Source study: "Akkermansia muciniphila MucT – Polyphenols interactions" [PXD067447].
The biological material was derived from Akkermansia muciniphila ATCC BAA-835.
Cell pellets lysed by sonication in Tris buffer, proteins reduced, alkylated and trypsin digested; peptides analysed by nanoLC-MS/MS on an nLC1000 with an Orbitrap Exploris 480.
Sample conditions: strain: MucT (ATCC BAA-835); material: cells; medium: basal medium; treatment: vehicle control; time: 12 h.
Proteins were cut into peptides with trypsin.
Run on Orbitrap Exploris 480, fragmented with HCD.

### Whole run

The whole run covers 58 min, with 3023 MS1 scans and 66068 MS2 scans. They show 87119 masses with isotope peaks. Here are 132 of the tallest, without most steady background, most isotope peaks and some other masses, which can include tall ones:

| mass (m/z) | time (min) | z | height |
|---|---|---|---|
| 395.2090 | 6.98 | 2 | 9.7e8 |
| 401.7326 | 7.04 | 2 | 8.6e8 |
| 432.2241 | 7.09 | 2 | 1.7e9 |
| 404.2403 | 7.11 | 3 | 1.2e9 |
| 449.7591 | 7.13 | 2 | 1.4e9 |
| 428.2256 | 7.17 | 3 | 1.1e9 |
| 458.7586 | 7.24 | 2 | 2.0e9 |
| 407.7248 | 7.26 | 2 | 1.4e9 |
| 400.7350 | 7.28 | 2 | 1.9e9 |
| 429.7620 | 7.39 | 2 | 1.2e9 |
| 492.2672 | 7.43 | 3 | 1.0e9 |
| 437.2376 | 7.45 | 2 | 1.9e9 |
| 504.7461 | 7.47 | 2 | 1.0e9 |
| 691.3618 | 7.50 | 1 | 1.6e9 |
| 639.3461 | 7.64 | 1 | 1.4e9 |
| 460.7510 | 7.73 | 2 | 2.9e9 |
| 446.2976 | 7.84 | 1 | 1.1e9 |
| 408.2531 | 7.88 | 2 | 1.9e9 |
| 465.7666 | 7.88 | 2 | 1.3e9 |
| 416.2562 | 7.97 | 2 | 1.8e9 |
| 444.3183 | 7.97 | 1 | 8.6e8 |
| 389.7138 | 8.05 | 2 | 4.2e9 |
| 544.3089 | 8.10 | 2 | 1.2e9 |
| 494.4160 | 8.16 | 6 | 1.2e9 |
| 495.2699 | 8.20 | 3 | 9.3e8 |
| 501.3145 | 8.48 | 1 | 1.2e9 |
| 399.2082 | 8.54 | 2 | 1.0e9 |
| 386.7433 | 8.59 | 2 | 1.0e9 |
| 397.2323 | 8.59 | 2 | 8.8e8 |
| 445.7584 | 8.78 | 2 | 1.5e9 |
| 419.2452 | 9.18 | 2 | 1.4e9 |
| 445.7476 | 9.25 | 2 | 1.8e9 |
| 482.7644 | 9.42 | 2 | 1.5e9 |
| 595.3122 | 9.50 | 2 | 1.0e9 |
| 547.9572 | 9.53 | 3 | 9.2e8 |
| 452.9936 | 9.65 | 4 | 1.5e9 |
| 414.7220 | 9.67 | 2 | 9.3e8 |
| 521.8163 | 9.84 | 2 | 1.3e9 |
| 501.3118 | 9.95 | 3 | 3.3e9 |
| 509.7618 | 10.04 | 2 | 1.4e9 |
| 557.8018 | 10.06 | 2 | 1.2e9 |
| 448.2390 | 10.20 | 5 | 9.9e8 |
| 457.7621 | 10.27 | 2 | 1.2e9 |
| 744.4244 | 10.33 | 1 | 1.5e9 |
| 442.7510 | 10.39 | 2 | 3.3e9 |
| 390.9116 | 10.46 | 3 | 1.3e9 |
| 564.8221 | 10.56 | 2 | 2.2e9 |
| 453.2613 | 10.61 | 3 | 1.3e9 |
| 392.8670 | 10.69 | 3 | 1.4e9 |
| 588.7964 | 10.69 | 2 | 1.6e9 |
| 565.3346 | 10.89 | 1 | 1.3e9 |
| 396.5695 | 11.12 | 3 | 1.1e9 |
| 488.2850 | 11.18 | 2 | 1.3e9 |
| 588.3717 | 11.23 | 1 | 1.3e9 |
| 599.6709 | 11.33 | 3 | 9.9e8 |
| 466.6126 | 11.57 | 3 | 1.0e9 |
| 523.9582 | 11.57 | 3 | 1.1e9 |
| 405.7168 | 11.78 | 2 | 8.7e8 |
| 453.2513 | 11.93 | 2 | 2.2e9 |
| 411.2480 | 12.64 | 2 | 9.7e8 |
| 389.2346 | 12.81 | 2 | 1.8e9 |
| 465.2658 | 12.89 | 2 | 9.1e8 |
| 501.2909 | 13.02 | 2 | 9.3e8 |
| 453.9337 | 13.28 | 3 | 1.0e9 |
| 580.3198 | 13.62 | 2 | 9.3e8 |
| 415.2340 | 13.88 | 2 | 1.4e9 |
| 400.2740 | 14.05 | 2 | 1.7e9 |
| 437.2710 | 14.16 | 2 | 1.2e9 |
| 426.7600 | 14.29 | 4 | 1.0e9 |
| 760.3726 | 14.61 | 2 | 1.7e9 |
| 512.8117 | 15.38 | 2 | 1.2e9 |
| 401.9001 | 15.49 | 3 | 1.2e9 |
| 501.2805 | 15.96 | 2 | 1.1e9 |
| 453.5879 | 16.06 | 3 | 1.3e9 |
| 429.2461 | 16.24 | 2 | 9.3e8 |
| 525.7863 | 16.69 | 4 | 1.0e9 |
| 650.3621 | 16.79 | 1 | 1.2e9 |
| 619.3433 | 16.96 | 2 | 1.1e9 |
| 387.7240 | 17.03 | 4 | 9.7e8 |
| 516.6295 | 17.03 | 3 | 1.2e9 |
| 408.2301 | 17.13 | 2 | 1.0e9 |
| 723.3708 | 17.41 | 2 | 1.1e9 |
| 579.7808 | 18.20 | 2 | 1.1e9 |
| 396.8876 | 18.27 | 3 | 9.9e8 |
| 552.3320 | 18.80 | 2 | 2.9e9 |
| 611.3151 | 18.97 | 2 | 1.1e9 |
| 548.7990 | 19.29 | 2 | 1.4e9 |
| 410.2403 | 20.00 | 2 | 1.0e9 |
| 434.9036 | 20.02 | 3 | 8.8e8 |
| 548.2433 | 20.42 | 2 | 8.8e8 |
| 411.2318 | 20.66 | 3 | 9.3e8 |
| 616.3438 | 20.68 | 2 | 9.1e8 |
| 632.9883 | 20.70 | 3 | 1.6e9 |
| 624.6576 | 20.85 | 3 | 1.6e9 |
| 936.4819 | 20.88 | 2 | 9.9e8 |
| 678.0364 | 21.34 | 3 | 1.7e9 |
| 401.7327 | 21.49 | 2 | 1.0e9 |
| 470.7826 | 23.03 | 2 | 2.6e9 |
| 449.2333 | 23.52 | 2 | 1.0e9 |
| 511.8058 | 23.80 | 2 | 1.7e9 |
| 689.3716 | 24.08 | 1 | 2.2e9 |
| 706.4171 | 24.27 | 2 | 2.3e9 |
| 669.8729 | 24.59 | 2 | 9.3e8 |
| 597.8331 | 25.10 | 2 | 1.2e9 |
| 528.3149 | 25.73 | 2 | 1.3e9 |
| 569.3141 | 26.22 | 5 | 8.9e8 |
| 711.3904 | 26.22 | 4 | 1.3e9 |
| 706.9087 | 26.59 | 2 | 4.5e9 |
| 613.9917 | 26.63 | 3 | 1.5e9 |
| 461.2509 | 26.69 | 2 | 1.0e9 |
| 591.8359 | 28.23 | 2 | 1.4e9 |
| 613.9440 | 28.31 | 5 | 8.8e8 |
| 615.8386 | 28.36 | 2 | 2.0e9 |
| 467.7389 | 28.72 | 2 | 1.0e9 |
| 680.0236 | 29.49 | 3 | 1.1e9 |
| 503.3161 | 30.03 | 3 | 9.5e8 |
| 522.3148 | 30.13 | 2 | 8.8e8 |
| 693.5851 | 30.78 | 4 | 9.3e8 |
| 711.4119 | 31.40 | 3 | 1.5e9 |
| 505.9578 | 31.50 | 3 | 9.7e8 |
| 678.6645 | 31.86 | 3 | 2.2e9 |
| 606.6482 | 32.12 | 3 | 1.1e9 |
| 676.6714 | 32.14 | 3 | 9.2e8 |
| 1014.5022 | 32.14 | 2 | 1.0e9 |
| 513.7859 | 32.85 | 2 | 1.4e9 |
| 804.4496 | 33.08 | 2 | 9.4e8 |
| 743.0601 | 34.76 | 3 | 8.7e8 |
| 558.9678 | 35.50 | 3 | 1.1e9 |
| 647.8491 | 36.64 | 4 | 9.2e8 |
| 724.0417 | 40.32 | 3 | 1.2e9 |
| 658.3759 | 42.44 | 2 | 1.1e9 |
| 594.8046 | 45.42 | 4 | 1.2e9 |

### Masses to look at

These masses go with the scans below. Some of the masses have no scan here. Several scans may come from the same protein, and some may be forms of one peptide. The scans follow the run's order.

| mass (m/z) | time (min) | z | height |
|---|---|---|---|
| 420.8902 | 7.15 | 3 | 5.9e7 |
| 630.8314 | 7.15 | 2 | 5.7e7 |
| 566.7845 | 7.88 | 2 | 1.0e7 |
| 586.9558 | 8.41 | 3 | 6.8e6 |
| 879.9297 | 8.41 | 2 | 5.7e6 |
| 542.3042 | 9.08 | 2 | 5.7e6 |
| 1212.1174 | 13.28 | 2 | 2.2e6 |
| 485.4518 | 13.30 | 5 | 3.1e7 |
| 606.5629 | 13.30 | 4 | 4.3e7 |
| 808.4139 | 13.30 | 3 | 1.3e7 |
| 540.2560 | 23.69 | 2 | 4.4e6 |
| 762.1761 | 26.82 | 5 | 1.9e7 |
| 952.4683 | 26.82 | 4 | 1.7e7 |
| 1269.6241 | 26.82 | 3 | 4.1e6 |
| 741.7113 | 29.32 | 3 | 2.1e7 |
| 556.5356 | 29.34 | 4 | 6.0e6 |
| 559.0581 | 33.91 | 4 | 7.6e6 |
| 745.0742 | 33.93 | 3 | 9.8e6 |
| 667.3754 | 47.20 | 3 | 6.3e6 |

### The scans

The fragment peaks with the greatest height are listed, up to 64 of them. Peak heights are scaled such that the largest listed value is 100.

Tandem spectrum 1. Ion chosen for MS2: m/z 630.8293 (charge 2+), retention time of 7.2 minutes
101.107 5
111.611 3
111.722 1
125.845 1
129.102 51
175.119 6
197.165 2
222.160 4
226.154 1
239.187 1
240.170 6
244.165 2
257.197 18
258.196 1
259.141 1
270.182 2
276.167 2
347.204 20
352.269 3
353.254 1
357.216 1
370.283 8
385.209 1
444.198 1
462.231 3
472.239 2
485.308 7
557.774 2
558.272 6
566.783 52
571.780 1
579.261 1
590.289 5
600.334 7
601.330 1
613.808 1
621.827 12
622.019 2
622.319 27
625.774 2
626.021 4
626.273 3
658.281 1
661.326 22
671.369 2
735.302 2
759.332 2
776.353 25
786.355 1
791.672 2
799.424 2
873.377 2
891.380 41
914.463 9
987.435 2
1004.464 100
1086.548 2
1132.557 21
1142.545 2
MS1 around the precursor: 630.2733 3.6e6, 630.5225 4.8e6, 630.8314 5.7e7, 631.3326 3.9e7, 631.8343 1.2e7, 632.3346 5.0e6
Peak annotations: 175.119: y1 +R; 276.167: y2 +T; 347.204: y3 +A; 462.231: y4 +D; 590.289: y5 +Q; 661.326: y6 +A; 776.353: y7 +D; 891.380: y8 +D; 1004.464: y9 +L; 1132.557: y10 +K; 566.783: y10^2+; 257.197: b2 +KK; 370.283: b3 +L; 485.308: b4 +D; 600.334: b5 +D; 671.369: b6 +A; 799.424: b7 +Q; 914.463: b8 +D; 1086.548: b10 +AT; 259.141: y2-NH3; 759.332: y7-NH3; 873.377: y8-H2O; 987.435: y9-NH3; 557.774: y10-H2O^2+; 558.272: y10-NH3^2+; 239.187: b2-H2O; 240.170: b2-NH3; 352.269: b3-H2O; 353.254: b3-NH3; 101.107: a1; 621.827: precursor-H2O^2+; 622.319: precursor-NH3^2+; 357.216: int. KLD; 472.239: int. KLDD
Peptide matches:
1. KKLDDAQDATR (very high, 99%)
From: Chromosome partition protein Smc (Amuc_0706, B2UQ08)

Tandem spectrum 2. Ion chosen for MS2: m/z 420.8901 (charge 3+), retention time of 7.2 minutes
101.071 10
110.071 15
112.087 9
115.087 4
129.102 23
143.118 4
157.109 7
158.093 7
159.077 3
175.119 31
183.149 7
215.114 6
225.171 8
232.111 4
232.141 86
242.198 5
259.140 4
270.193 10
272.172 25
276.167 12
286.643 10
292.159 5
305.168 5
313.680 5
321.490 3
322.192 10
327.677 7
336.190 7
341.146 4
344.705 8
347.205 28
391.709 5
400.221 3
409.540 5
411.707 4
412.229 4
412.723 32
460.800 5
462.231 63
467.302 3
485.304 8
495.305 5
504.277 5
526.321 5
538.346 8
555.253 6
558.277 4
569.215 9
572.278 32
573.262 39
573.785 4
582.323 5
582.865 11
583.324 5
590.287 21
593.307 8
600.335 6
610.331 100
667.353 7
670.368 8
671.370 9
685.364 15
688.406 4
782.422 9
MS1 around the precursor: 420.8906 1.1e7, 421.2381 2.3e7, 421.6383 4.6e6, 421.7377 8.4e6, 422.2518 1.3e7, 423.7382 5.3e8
Same neutral mass as scan 1, at another charge and at about the same time. Recurring here: that scan's b4, b5, b6, y1, y2, y3, y4 and y5.
Peak annotations: 175.119: y1 +R; 276.167: y2 +T; 347.205: y3 +A; 462.231: y4 +D; 590.287: y5 +Q; 129.102: b2^2+ +KK; 485.304: b4 +LD; 600.335: b5 +D; 671.370: b6 +A; 336.190: b6^2+; 400.221: b7^2+ +Q; 157.109: y1-H2O; 158.093: y1-NH3; 259.140: y2-NH3; 572.278: y5-H2O; 573.262: y5-NH3; 286.643: y5-H2O^2+; 467.302: b4-H2O; 582.323: b5-H2O; 292.159: b5-NH3^2+; 327.677: b6-NH3^2+; 391.709: b7-NH3^2+; 101.071: Q immonium; 112.087: R-NH3 immonium
Peptide matches:
1. KKLDDAQDATR (very high, 99%)
From: Chromosome partition protein Smc (Amuc_0706, B2UQ08)
Another precursor seems to contribute: RIPQDGR/2 at m/z 421.24, with 232.141: y2; 270.193: b2; 495.305: b4; 610.331: b5; 667.353: b6; 685.364: y6

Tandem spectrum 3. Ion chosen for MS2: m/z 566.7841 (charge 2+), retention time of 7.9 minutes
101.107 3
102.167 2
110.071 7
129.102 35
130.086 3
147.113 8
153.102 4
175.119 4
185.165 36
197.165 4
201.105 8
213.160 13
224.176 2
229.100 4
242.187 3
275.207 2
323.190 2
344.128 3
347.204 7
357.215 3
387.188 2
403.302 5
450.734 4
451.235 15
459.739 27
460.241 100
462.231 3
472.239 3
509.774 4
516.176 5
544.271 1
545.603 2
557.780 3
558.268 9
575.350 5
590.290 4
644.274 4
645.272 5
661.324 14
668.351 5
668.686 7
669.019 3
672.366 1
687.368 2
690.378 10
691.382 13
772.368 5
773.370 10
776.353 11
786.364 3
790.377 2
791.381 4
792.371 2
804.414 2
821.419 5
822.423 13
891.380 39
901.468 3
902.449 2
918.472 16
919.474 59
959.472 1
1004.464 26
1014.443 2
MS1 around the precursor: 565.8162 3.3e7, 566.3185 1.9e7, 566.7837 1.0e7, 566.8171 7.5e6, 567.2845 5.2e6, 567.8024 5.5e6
Compared with scan 1, this peptide measures about 128.09 Da lighter. Recurring here: scan 1's y1, y3, y4, y5, y6, y7, y8 and y9. Shifted by that mass: that scan's b3 to 242.187 (b2 here), b4 to 357.215 (b3 here), b5 to 472.239 (b4 here), b8 to 786.364 (b7 here).
Peak annotations: 175.119: y1 +R; 347.204: y3 +AT; 462.231: y4 +D; 590.290: y5 +Q; 661.324: y6 +A; 776.353: y7 +D; 891.380: y8 +D; 1004.464: y9 +L; 242.187: b2 +KL; 357.215: b3 +D; 472.239: b4 +D; 786.364: b7 +AQD; 224.176: b2-H2O; 101.107: a1; 557.780: precursor-H2O^2+; 558.268: precursor-NH3^2+
Peptide matches:
1. KLDDAQDATR (very high, 99%)
From: Chromosome partition protein Smc (Amuc_0706, B2UQ08)

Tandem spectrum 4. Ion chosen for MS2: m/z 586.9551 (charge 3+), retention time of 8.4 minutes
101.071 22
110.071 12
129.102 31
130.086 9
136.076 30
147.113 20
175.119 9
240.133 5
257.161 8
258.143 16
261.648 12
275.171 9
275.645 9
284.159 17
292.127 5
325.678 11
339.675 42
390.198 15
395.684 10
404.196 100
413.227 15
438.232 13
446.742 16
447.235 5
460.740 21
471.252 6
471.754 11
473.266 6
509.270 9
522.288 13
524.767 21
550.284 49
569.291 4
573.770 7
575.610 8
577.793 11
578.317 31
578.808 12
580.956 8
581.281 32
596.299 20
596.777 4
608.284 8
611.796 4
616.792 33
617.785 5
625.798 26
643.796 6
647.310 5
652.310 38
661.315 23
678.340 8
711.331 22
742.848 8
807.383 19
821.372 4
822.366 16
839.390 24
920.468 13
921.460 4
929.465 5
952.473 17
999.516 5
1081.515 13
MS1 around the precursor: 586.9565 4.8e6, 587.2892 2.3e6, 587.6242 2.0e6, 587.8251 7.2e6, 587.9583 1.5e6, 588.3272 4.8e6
Peak annotations: 147.113: y1 +K; 275.171: y2 +Q; 438.232: y3 +Y; 509.270: y4 +A; 596.299: y5 +S; 711.331: y6 +D; 839.390: y7 +Q; 952.473: y8 +I; 1081.515: y9 +E; 413.227: b3 +RQQ; 550.284: b4 +H; 275.645: b4^2+; 678.340: b5 +Q; 339.675: b5^2+; 807.383: b6 +E; 404.196: b6^2+; 920.468: b7 +I; 460.740: b7^2+; 524.767: b8^2+ +Q; 625.798: b10^2+ +DS; 661.315: b11^2+ +A; 742.848: b12^2+ +Y; 129.102: y1-H2O; 130.086: y1-NH3; 257.161: y2-H2O; 258.143: y2-NH3; 821.372: y7-H2O; 822.366: y7-NH3; 596.777: y10-NH3^2+; 395.684: b6-NH3^2+; 573.770: b9-NH3^2+; 616.792: b10-H2O^2+; 652.310: b11-H2O^2+; 522.288: a4; 580.956: precursor-H2O^3+; 581.281: precursor-NH3^3+; 292.127: int. YQ; 101.071: Q immonium; 110.071: H immonium; 136.076: Y immonium
Peptide matches:
1. RQQHQEIQDSAYQK (very high, 99%)
From: Chromosome partition protein Smc (Amuc_0706, B2UQ08)

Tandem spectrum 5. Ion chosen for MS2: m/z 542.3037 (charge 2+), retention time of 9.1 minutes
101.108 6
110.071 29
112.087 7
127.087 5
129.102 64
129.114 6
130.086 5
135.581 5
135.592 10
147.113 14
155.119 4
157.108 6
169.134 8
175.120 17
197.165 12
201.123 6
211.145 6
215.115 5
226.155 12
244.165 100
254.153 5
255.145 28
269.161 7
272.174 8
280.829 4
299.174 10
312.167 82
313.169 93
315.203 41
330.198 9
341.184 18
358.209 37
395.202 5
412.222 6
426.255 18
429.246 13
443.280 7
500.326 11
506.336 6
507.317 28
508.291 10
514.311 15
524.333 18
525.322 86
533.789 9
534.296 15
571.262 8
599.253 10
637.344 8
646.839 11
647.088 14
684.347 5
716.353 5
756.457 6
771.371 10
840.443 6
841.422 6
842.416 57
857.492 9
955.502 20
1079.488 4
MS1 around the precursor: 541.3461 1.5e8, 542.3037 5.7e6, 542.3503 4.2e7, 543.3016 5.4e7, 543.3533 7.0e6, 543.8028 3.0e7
Peak annotations: 147.113: y1 +K; 244.165: y2 +P; 771.371: y6; 842.416: y7 +A; 955.502: y8 +I; 840.443: b7; 129.102: y1-H2O; 130.086: y1-NH3; 226.155: y2-H2O; 101.108: a1; 533.789: precursor-NH3^2+; 110.071: H immonium
Peptide matches:
1. KIAEFNHPK (high, 95%)
From: GCN5-related N-acetyltransferase (Amuc_0373, B2UNA0)

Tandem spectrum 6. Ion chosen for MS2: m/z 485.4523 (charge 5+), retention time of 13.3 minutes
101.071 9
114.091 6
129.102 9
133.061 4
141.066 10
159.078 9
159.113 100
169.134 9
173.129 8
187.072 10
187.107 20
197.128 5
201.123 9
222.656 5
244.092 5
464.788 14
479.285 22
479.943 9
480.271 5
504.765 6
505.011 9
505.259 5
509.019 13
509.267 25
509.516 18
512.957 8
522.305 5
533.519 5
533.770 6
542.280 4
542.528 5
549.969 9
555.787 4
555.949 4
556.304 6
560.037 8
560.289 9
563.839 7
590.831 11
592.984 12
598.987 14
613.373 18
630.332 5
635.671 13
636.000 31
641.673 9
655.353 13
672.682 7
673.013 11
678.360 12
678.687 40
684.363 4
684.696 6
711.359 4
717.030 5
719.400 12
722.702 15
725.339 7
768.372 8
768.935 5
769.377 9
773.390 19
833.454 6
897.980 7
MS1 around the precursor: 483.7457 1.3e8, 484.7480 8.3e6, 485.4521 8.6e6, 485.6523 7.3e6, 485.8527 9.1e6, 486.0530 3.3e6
Peak annotations: 222.656: y3^2+ +RLR; 464.788: y7^2+; 522.305: y8^2+ +D; 590.831: y9^2+ +H; 655.353: y10^2+ +E; 719.400: y11^2+ +K; 768.935: y12^2+ +V; 512.957: y12^3+; 833.454: y13^2+ +E; 897.980: y14^2+ +E; 598.987: y14^3+; 641.673: y15^3+ +Q; 684.363: y16^3+ +Q; 722.702: y17^3+ +D; 187.107: b2 +SV; 159.113: a2; 101.071: Q immonium; 684.696: y16^3+ M+1
Peptide matches:
1. SVADQQEEVKEHDQKIDRLR (very high, 99%)
From: Chromosome partition protein Smc (Amuc_0706, B2UQ08)

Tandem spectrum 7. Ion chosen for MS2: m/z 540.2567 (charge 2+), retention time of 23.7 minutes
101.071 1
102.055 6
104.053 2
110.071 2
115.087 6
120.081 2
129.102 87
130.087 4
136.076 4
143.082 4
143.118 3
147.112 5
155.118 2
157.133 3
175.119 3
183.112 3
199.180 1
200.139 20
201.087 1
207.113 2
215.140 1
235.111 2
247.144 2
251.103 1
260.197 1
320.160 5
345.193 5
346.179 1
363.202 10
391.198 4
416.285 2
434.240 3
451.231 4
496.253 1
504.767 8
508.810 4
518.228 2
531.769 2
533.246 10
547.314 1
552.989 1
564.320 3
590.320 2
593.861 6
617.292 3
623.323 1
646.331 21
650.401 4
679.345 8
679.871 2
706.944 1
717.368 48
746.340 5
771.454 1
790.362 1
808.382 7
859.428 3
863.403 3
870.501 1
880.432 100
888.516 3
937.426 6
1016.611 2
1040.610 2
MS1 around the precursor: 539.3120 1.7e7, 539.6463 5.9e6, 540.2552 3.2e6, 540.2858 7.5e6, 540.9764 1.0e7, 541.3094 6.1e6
Peak annotations: 451.231: y3 +ERF; 564.320: y4 +I; 679.345: y5 +D; 808.382: y6 +E; 937.426: y7 +E; 143.082: b2 +AA; 790.362: y6-H2O; 115.087: a2; 102.055: E immonium; 120.081: F immonium
Peptide matches:
1. AAEEDIERF (high, 85%)
From: Chromosome partition protein Smc (Amuc_0706, B2UQ08)

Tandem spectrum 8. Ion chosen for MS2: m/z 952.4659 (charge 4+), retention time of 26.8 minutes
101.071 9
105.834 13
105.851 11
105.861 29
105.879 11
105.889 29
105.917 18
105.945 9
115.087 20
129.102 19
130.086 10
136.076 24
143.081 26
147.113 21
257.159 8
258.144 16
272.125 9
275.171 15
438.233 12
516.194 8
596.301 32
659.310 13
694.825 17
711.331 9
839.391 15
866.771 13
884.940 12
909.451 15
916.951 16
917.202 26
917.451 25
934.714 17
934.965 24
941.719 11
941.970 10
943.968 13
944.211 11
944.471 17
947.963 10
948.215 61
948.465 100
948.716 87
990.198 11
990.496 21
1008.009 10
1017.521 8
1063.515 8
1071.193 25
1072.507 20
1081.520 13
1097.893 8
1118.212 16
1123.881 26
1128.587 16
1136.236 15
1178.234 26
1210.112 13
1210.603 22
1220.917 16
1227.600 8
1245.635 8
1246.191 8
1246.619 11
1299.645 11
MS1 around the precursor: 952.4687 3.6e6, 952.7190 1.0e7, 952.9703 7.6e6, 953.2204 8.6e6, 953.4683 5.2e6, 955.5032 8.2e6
Against scan 4, this peptide measures about 2047.99 Da heavier. Recurring here: scan 4's y1, y2, y3, y5, y6, y7 and y9. Moved by the same mass, divided by the ion's charge: that scan's b4^2+ to 1299.645 (b21^2+ here).
Peak annotations: 147.113: y1 +K; 275.171: y2 +Q; 438.233: y3 +Y; 596.301: y5 +SA; 711.331: y6 +D; 839.391: y7 +Q; 1081.520: y9 +EI; 943.968: y15^2+; 1008.009: y16^2+ +Q; 1128.587: y18^2+ +LQ; 1210.112: y19^2+ +Y; 1245.635: y20^2+ +A; 1097.893: y26^3+; 1136.236: y27^3+ +D; 916.951: y29^4+ +EE; 934.714: y30^4+ +A; 143.081: b2 +AA; 272.125: b3 +E; 516.194: b5 +ED; 659.310: b11^2+; 694.825: b12^2+ +A; 1299.645: b21^2+; 866.771: b21^3+; 909.451: b22^3+ +Q; 1071.193: b26^3+; 1123.881: b28^3+ +SA; 1178.234: b29^3+ +Y; 1220.917: b30^3+ +Q; 129.102: y1-H2O; 130.086: y1-NH3; 257.159: y2-H2O; 258.144: y2-NH3; 1063.515: y9-H2O; 934.965: y15-H2O^2+; 115.087: a2; 947.963: precursor-H2O^4+; 948.215: precursor-NH3^4+; 101.071: Q immonium; 136.076: Y immonium; 917.202: y29^4+ M+1; 917.451: y29^4+ M+2; 944.471: y15^2+ M+1; 948.465: precursor-NH3^4+ M+1; 948.716: precursor-NH3^4+ M+2
Peptide matches:
1. AAEEDIERFQQAYLQQKRQQHQEIQDSAYQK (very high, 99%)
From: Chromosome partition protein Smc (Amuc_0706, B2UQ08)

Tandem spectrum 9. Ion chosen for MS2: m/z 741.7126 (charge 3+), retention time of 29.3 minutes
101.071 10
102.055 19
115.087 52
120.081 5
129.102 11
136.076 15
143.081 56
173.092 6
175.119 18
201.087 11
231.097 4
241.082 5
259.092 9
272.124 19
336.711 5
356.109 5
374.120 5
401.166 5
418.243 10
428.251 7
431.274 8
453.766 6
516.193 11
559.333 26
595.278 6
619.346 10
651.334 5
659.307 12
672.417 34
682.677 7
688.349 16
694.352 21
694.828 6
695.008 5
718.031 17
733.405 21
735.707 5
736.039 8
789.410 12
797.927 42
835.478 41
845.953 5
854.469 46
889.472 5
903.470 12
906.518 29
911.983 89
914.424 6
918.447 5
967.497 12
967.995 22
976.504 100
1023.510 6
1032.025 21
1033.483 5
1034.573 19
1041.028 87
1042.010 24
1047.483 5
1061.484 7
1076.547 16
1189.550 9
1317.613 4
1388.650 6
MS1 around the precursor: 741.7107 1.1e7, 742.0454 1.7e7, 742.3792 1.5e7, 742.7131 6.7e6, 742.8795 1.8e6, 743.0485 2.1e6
Compared with scan 8, this peptide measures about 1583.72 Da lighter. The peaks in common include that scan's b2, b3, b5, b11^2+ and b12^2+. Moved by the same mass, divided by the ion's charge: that scan's y19^2+ to 418.243 (y6^2+ here), y20^2+ to 453.766 (y7^2+ here).
Peak annotations: 175.119: y1 +R; 431.274: y3 +QK; 559.333: y4 +Q; 672.417: y5 +L; 336.711: y5^2+; 835.478: y6 +Y; 418.243: y6^2+; 906.518: y7 +A; 453.766: y7^2+; 1034.573: y8 +Q; 733.405: y11^2+ +RFQ; 797.927: y12^2+ +E; 854.469: y13^2+ +I; 911.983: y14^2+ +D; 976.504: y15^2+ +E; 651.334: y15^3+; 1041.028: y16^2+ +E; 694.352: y16^3+; 1076.547: y17^2+ +A; 718.031: y17^3+; 143.081: b2 +AA; 272.124: b3 +E; 401.166: b4 +E; 516.193: b5 +D; 914.424: b8 +IER; 1061.484: b9 +F; 1189.550: b10 +Q; 595.278: b10^2+; 1317.613: b11 +Q; 659.307: b11^2+; 1388.650: b12 +A; 694.828: b12^2+; 789.410: y12-NH3^2+; 845.953: y13-NH3^2+; 903.470: y14-NH3^2+; 967.497: y15-H2O^2+; 967.995: y15-NH3^2+; 1032.025: y16-H2O^2+; 115.087: a2; 735.707: precursor-H2O^3+; 736.039: precursor-NH3^3+; 173.092: int. AE-CO; 201.087: int. AE; 231.097: int. EE-CO; 241.082: int. EE-H2O; 259.092: int. EE; 356.109: int. EED-H2O; 374.120: int. EED; 101.071: Q immonium; 102.055: E immonium; 120.081: F immonium; 136.076: Y immonium
Peptide matches:
1. AAEEDIERFQQAYLQQKR (very high, 99%)
From: Chromosome partition protein Smc (Amuc_0706, B2UQ08)

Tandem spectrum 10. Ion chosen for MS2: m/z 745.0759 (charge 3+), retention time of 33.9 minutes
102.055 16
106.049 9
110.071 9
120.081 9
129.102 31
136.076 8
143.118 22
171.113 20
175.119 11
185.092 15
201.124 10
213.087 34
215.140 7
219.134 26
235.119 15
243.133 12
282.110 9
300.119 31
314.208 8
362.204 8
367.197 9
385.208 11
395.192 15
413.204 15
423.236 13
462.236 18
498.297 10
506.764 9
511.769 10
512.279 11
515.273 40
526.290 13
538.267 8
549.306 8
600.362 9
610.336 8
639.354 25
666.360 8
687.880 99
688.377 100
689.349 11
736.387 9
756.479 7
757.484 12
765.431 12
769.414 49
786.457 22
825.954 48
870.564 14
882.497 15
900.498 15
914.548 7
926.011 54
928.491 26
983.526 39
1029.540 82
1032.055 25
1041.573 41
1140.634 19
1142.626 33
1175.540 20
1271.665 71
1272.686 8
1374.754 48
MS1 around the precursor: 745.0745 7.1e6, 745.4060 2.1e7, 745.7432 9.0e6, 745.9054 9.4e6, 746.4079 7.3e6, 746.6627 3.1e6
Peak annotations: 175.119: y1 +R; 423.236: y3 +TF; 538.267: y4 +D; 666.360: y5 +K; 765.431: y6 +V; 928.491: y7 +Y; 1041.573: y8 +L; 1140.634: y9 +V; 639.354: y10^2+ +H; 1374.754: y11 +P; 687.880: y11^2+; 769.414: y12^2+ +Y; 825.954: y13^2+ +L; 882.497: y14^2+ +I; 926.011: y15^2+ +S; 983.526: y16^2+ +D; 1032.055: y17^2+ +P; 171.113: b2 +VA; 512.279: y8-H2O^2+; 143.118: a2; 185.092: int. PD-CO; 201.124: int. SI; 213.087: int. PD; 235.119: int. PH; 282.110: int. PDS-H2O; 300.119: int. PDS; 314.208: int. SIL; 413.204: int. PDSI; 526.290: int. PDSIL; 610.336: int. PHVLY; 689.349: int. PDSILY; 110.071: H immonium; 120.081: F immonium; 136.076: Y immonium; 688.377: y11^2+ M+1
Peptide matches:
1. VAPDSILYPHVLYVKDTFR (very high, 99%)
From: GCN5-related N-acetyltransferase (Amuc_0373, B2UNA0)

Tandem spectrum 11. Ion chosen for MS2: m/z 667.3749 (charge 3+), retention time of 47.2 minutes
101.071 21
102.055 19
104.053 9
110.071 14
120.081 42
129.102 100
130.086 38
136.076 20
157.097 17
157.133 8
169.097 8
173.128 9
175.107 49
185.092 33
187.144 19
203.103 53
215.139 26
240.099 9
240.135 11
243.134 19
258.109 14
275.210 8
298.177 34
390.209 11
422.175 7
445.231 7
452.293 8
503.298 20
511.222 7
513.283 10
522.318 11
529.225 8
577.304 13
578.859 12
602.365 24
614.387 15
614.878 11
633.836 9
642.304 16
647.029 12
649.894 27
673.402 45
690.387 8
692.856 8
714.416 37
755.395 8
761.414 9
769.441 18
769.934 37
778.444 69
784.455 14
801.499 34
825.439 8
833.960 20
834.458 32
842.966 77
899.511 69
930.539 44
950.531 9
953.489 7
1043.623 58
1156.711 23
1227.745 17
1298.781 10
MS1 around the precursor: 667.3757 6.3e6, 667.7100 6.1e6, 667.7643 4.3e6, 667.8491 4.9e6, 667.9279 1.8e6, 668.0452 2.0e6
Peak annotations: 390.209: y3 +QSR; 503.298: y4 +I; 602.365: y5 +V; 673.402: y6 +A; 801.499: y7 +K; 930.539: y8 +E; 1043.623: y9 +L; 522.318: y9^2+; 1156.711: y10 +I; 578.859: y10^2+; 1227.745: y11 +A; 1298.781: y12 +A; 649.894: y12^2+; 714.416: y13^2+ +E; 778.444: y14^2+ +Q; 842.966: y15^2+ +E; 899.511: y16^2+ +L; 203.103: b2 +TT; 445.231: b4 +LE; 769.441: y14-H2O^2+; 769.934: y14-NH3^2+; 833.960: y15-H2O^2+; 834.458: y15-NH3^2+; 185.092: b2-H2O; 298.177: b3-H2O; 175.107: a2; 187.144: int. TL-CO; 215.139: int. TL; 240.099: int. EQ-H2O; 243.134: int. LE; 258.109: int. EQ; 101.071: Q immonium; 102.055: E immonium
Peptide matches:
1. TTLEQEAAILEKAVIQSR (very high, 99%)
From: Chromosome partition protein Smc (Amuc_0706, B2UQ08)

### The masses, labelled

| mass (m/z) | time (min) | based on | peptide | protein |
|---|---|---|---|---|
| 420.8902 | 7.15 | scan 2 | KKLDDAQDATR | Chromosome partition protein Smc (B2UQ08) |
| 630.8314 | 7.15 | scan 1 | KKLDDAQDATR | Chromosome partition protein Smc (B2UQ08) |
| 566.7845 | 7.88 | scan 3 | KLDDAQDATR | Chromosome partition protein Smc (B2UQ08) |
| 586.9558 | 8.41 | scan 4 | RQQHQEIQDSAYQK | Chromosome partition protein Smc (B2UQ08) |
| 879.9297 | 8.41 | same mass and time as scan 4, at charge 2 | RQQHQEIQDSAYQK | Chromosome partition protein Smc (B2UQ08) |
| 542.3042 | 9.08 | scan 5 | KIAEFNHPK | GCN5-related N-acetyltransferase (B2UNA0) |
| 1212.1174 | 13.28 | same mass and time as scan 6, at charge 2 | SVADQQEEVKEHDQKIDRLR | Chromosome partition protein Smc (B2UQ08) |
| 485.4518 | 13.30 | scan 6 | SVADQQEEVKEHDQKIDRLR | Chromosome partition protein Smc (B2UQ08) |
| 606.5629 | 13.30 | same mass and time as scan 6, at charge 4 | SVADQQEEVKEHDQKIDRLR | Chromosome partition protein Smc (B2UQ08) |
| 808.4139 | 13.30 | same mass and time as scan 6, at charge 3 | SVADQQEEVKEHDQKIDRLR | Chromosome partition protein Smc (B2UQ08) |
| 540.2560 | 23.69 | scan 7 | AAEEDIERF | Chromosome partition protein Smc (B2UQ08) |
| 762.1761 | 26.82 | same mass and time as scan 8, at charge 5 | AAEEDIERFQQAYLQQKRQQHQEIQDSAYQK | Chromosome partition protein Smc (B2UQ08) |
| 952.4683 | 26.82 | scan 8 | AAEEDIERFQQAYLQQKRQQHQEIQDSAYQK | Chromosome partition protein Smc (B2UQ08) |
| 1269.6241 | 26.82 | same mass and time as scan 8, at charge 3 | AAEEDIERFQQAYLQQKRQQHQEIQDSAYQK | Chromosome partition protein Smc (B2UQ08) |
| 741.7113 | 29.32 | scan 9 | AAEEDIERFQQAYLQQKR | Chromosome partition protein Smc (B2UQ08) |
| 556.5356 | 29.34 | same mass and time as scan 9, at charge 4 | AAEEDIERFQQAYLQQKR | Chromosome partition protein Smc (B2UQ08) |
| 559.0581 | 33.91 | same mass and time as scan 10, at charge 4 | VAPDSILYPHVLYVKDTFR | GCN5-related N-acetyltransferase (B2UNA0) |
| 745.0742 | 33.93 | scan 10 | VAPDSILYPHVLYVKDTFR | GCN5-related N-acetyltransferase (B2UNA0) |
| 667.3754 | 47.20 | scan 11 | TTLEQEAAILEKAVIQSR | Chromosome partition protein Smc (B2UQ08) |

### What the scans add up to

- Scans 1, 2, 3, 4, 6, 7, 8, 9 and 11: 8 peptides of Chromosome partition protein Smc (Amuc_0706, B2UQ08). These scans cover residues 36-115 of its 349 residues.
- Scans 5 and 10: 2 peptides of GCN5-related N-acetyltransferase (Amuc_0373, B2UNA0). These scans cover residues 155-182 of its 187 residues.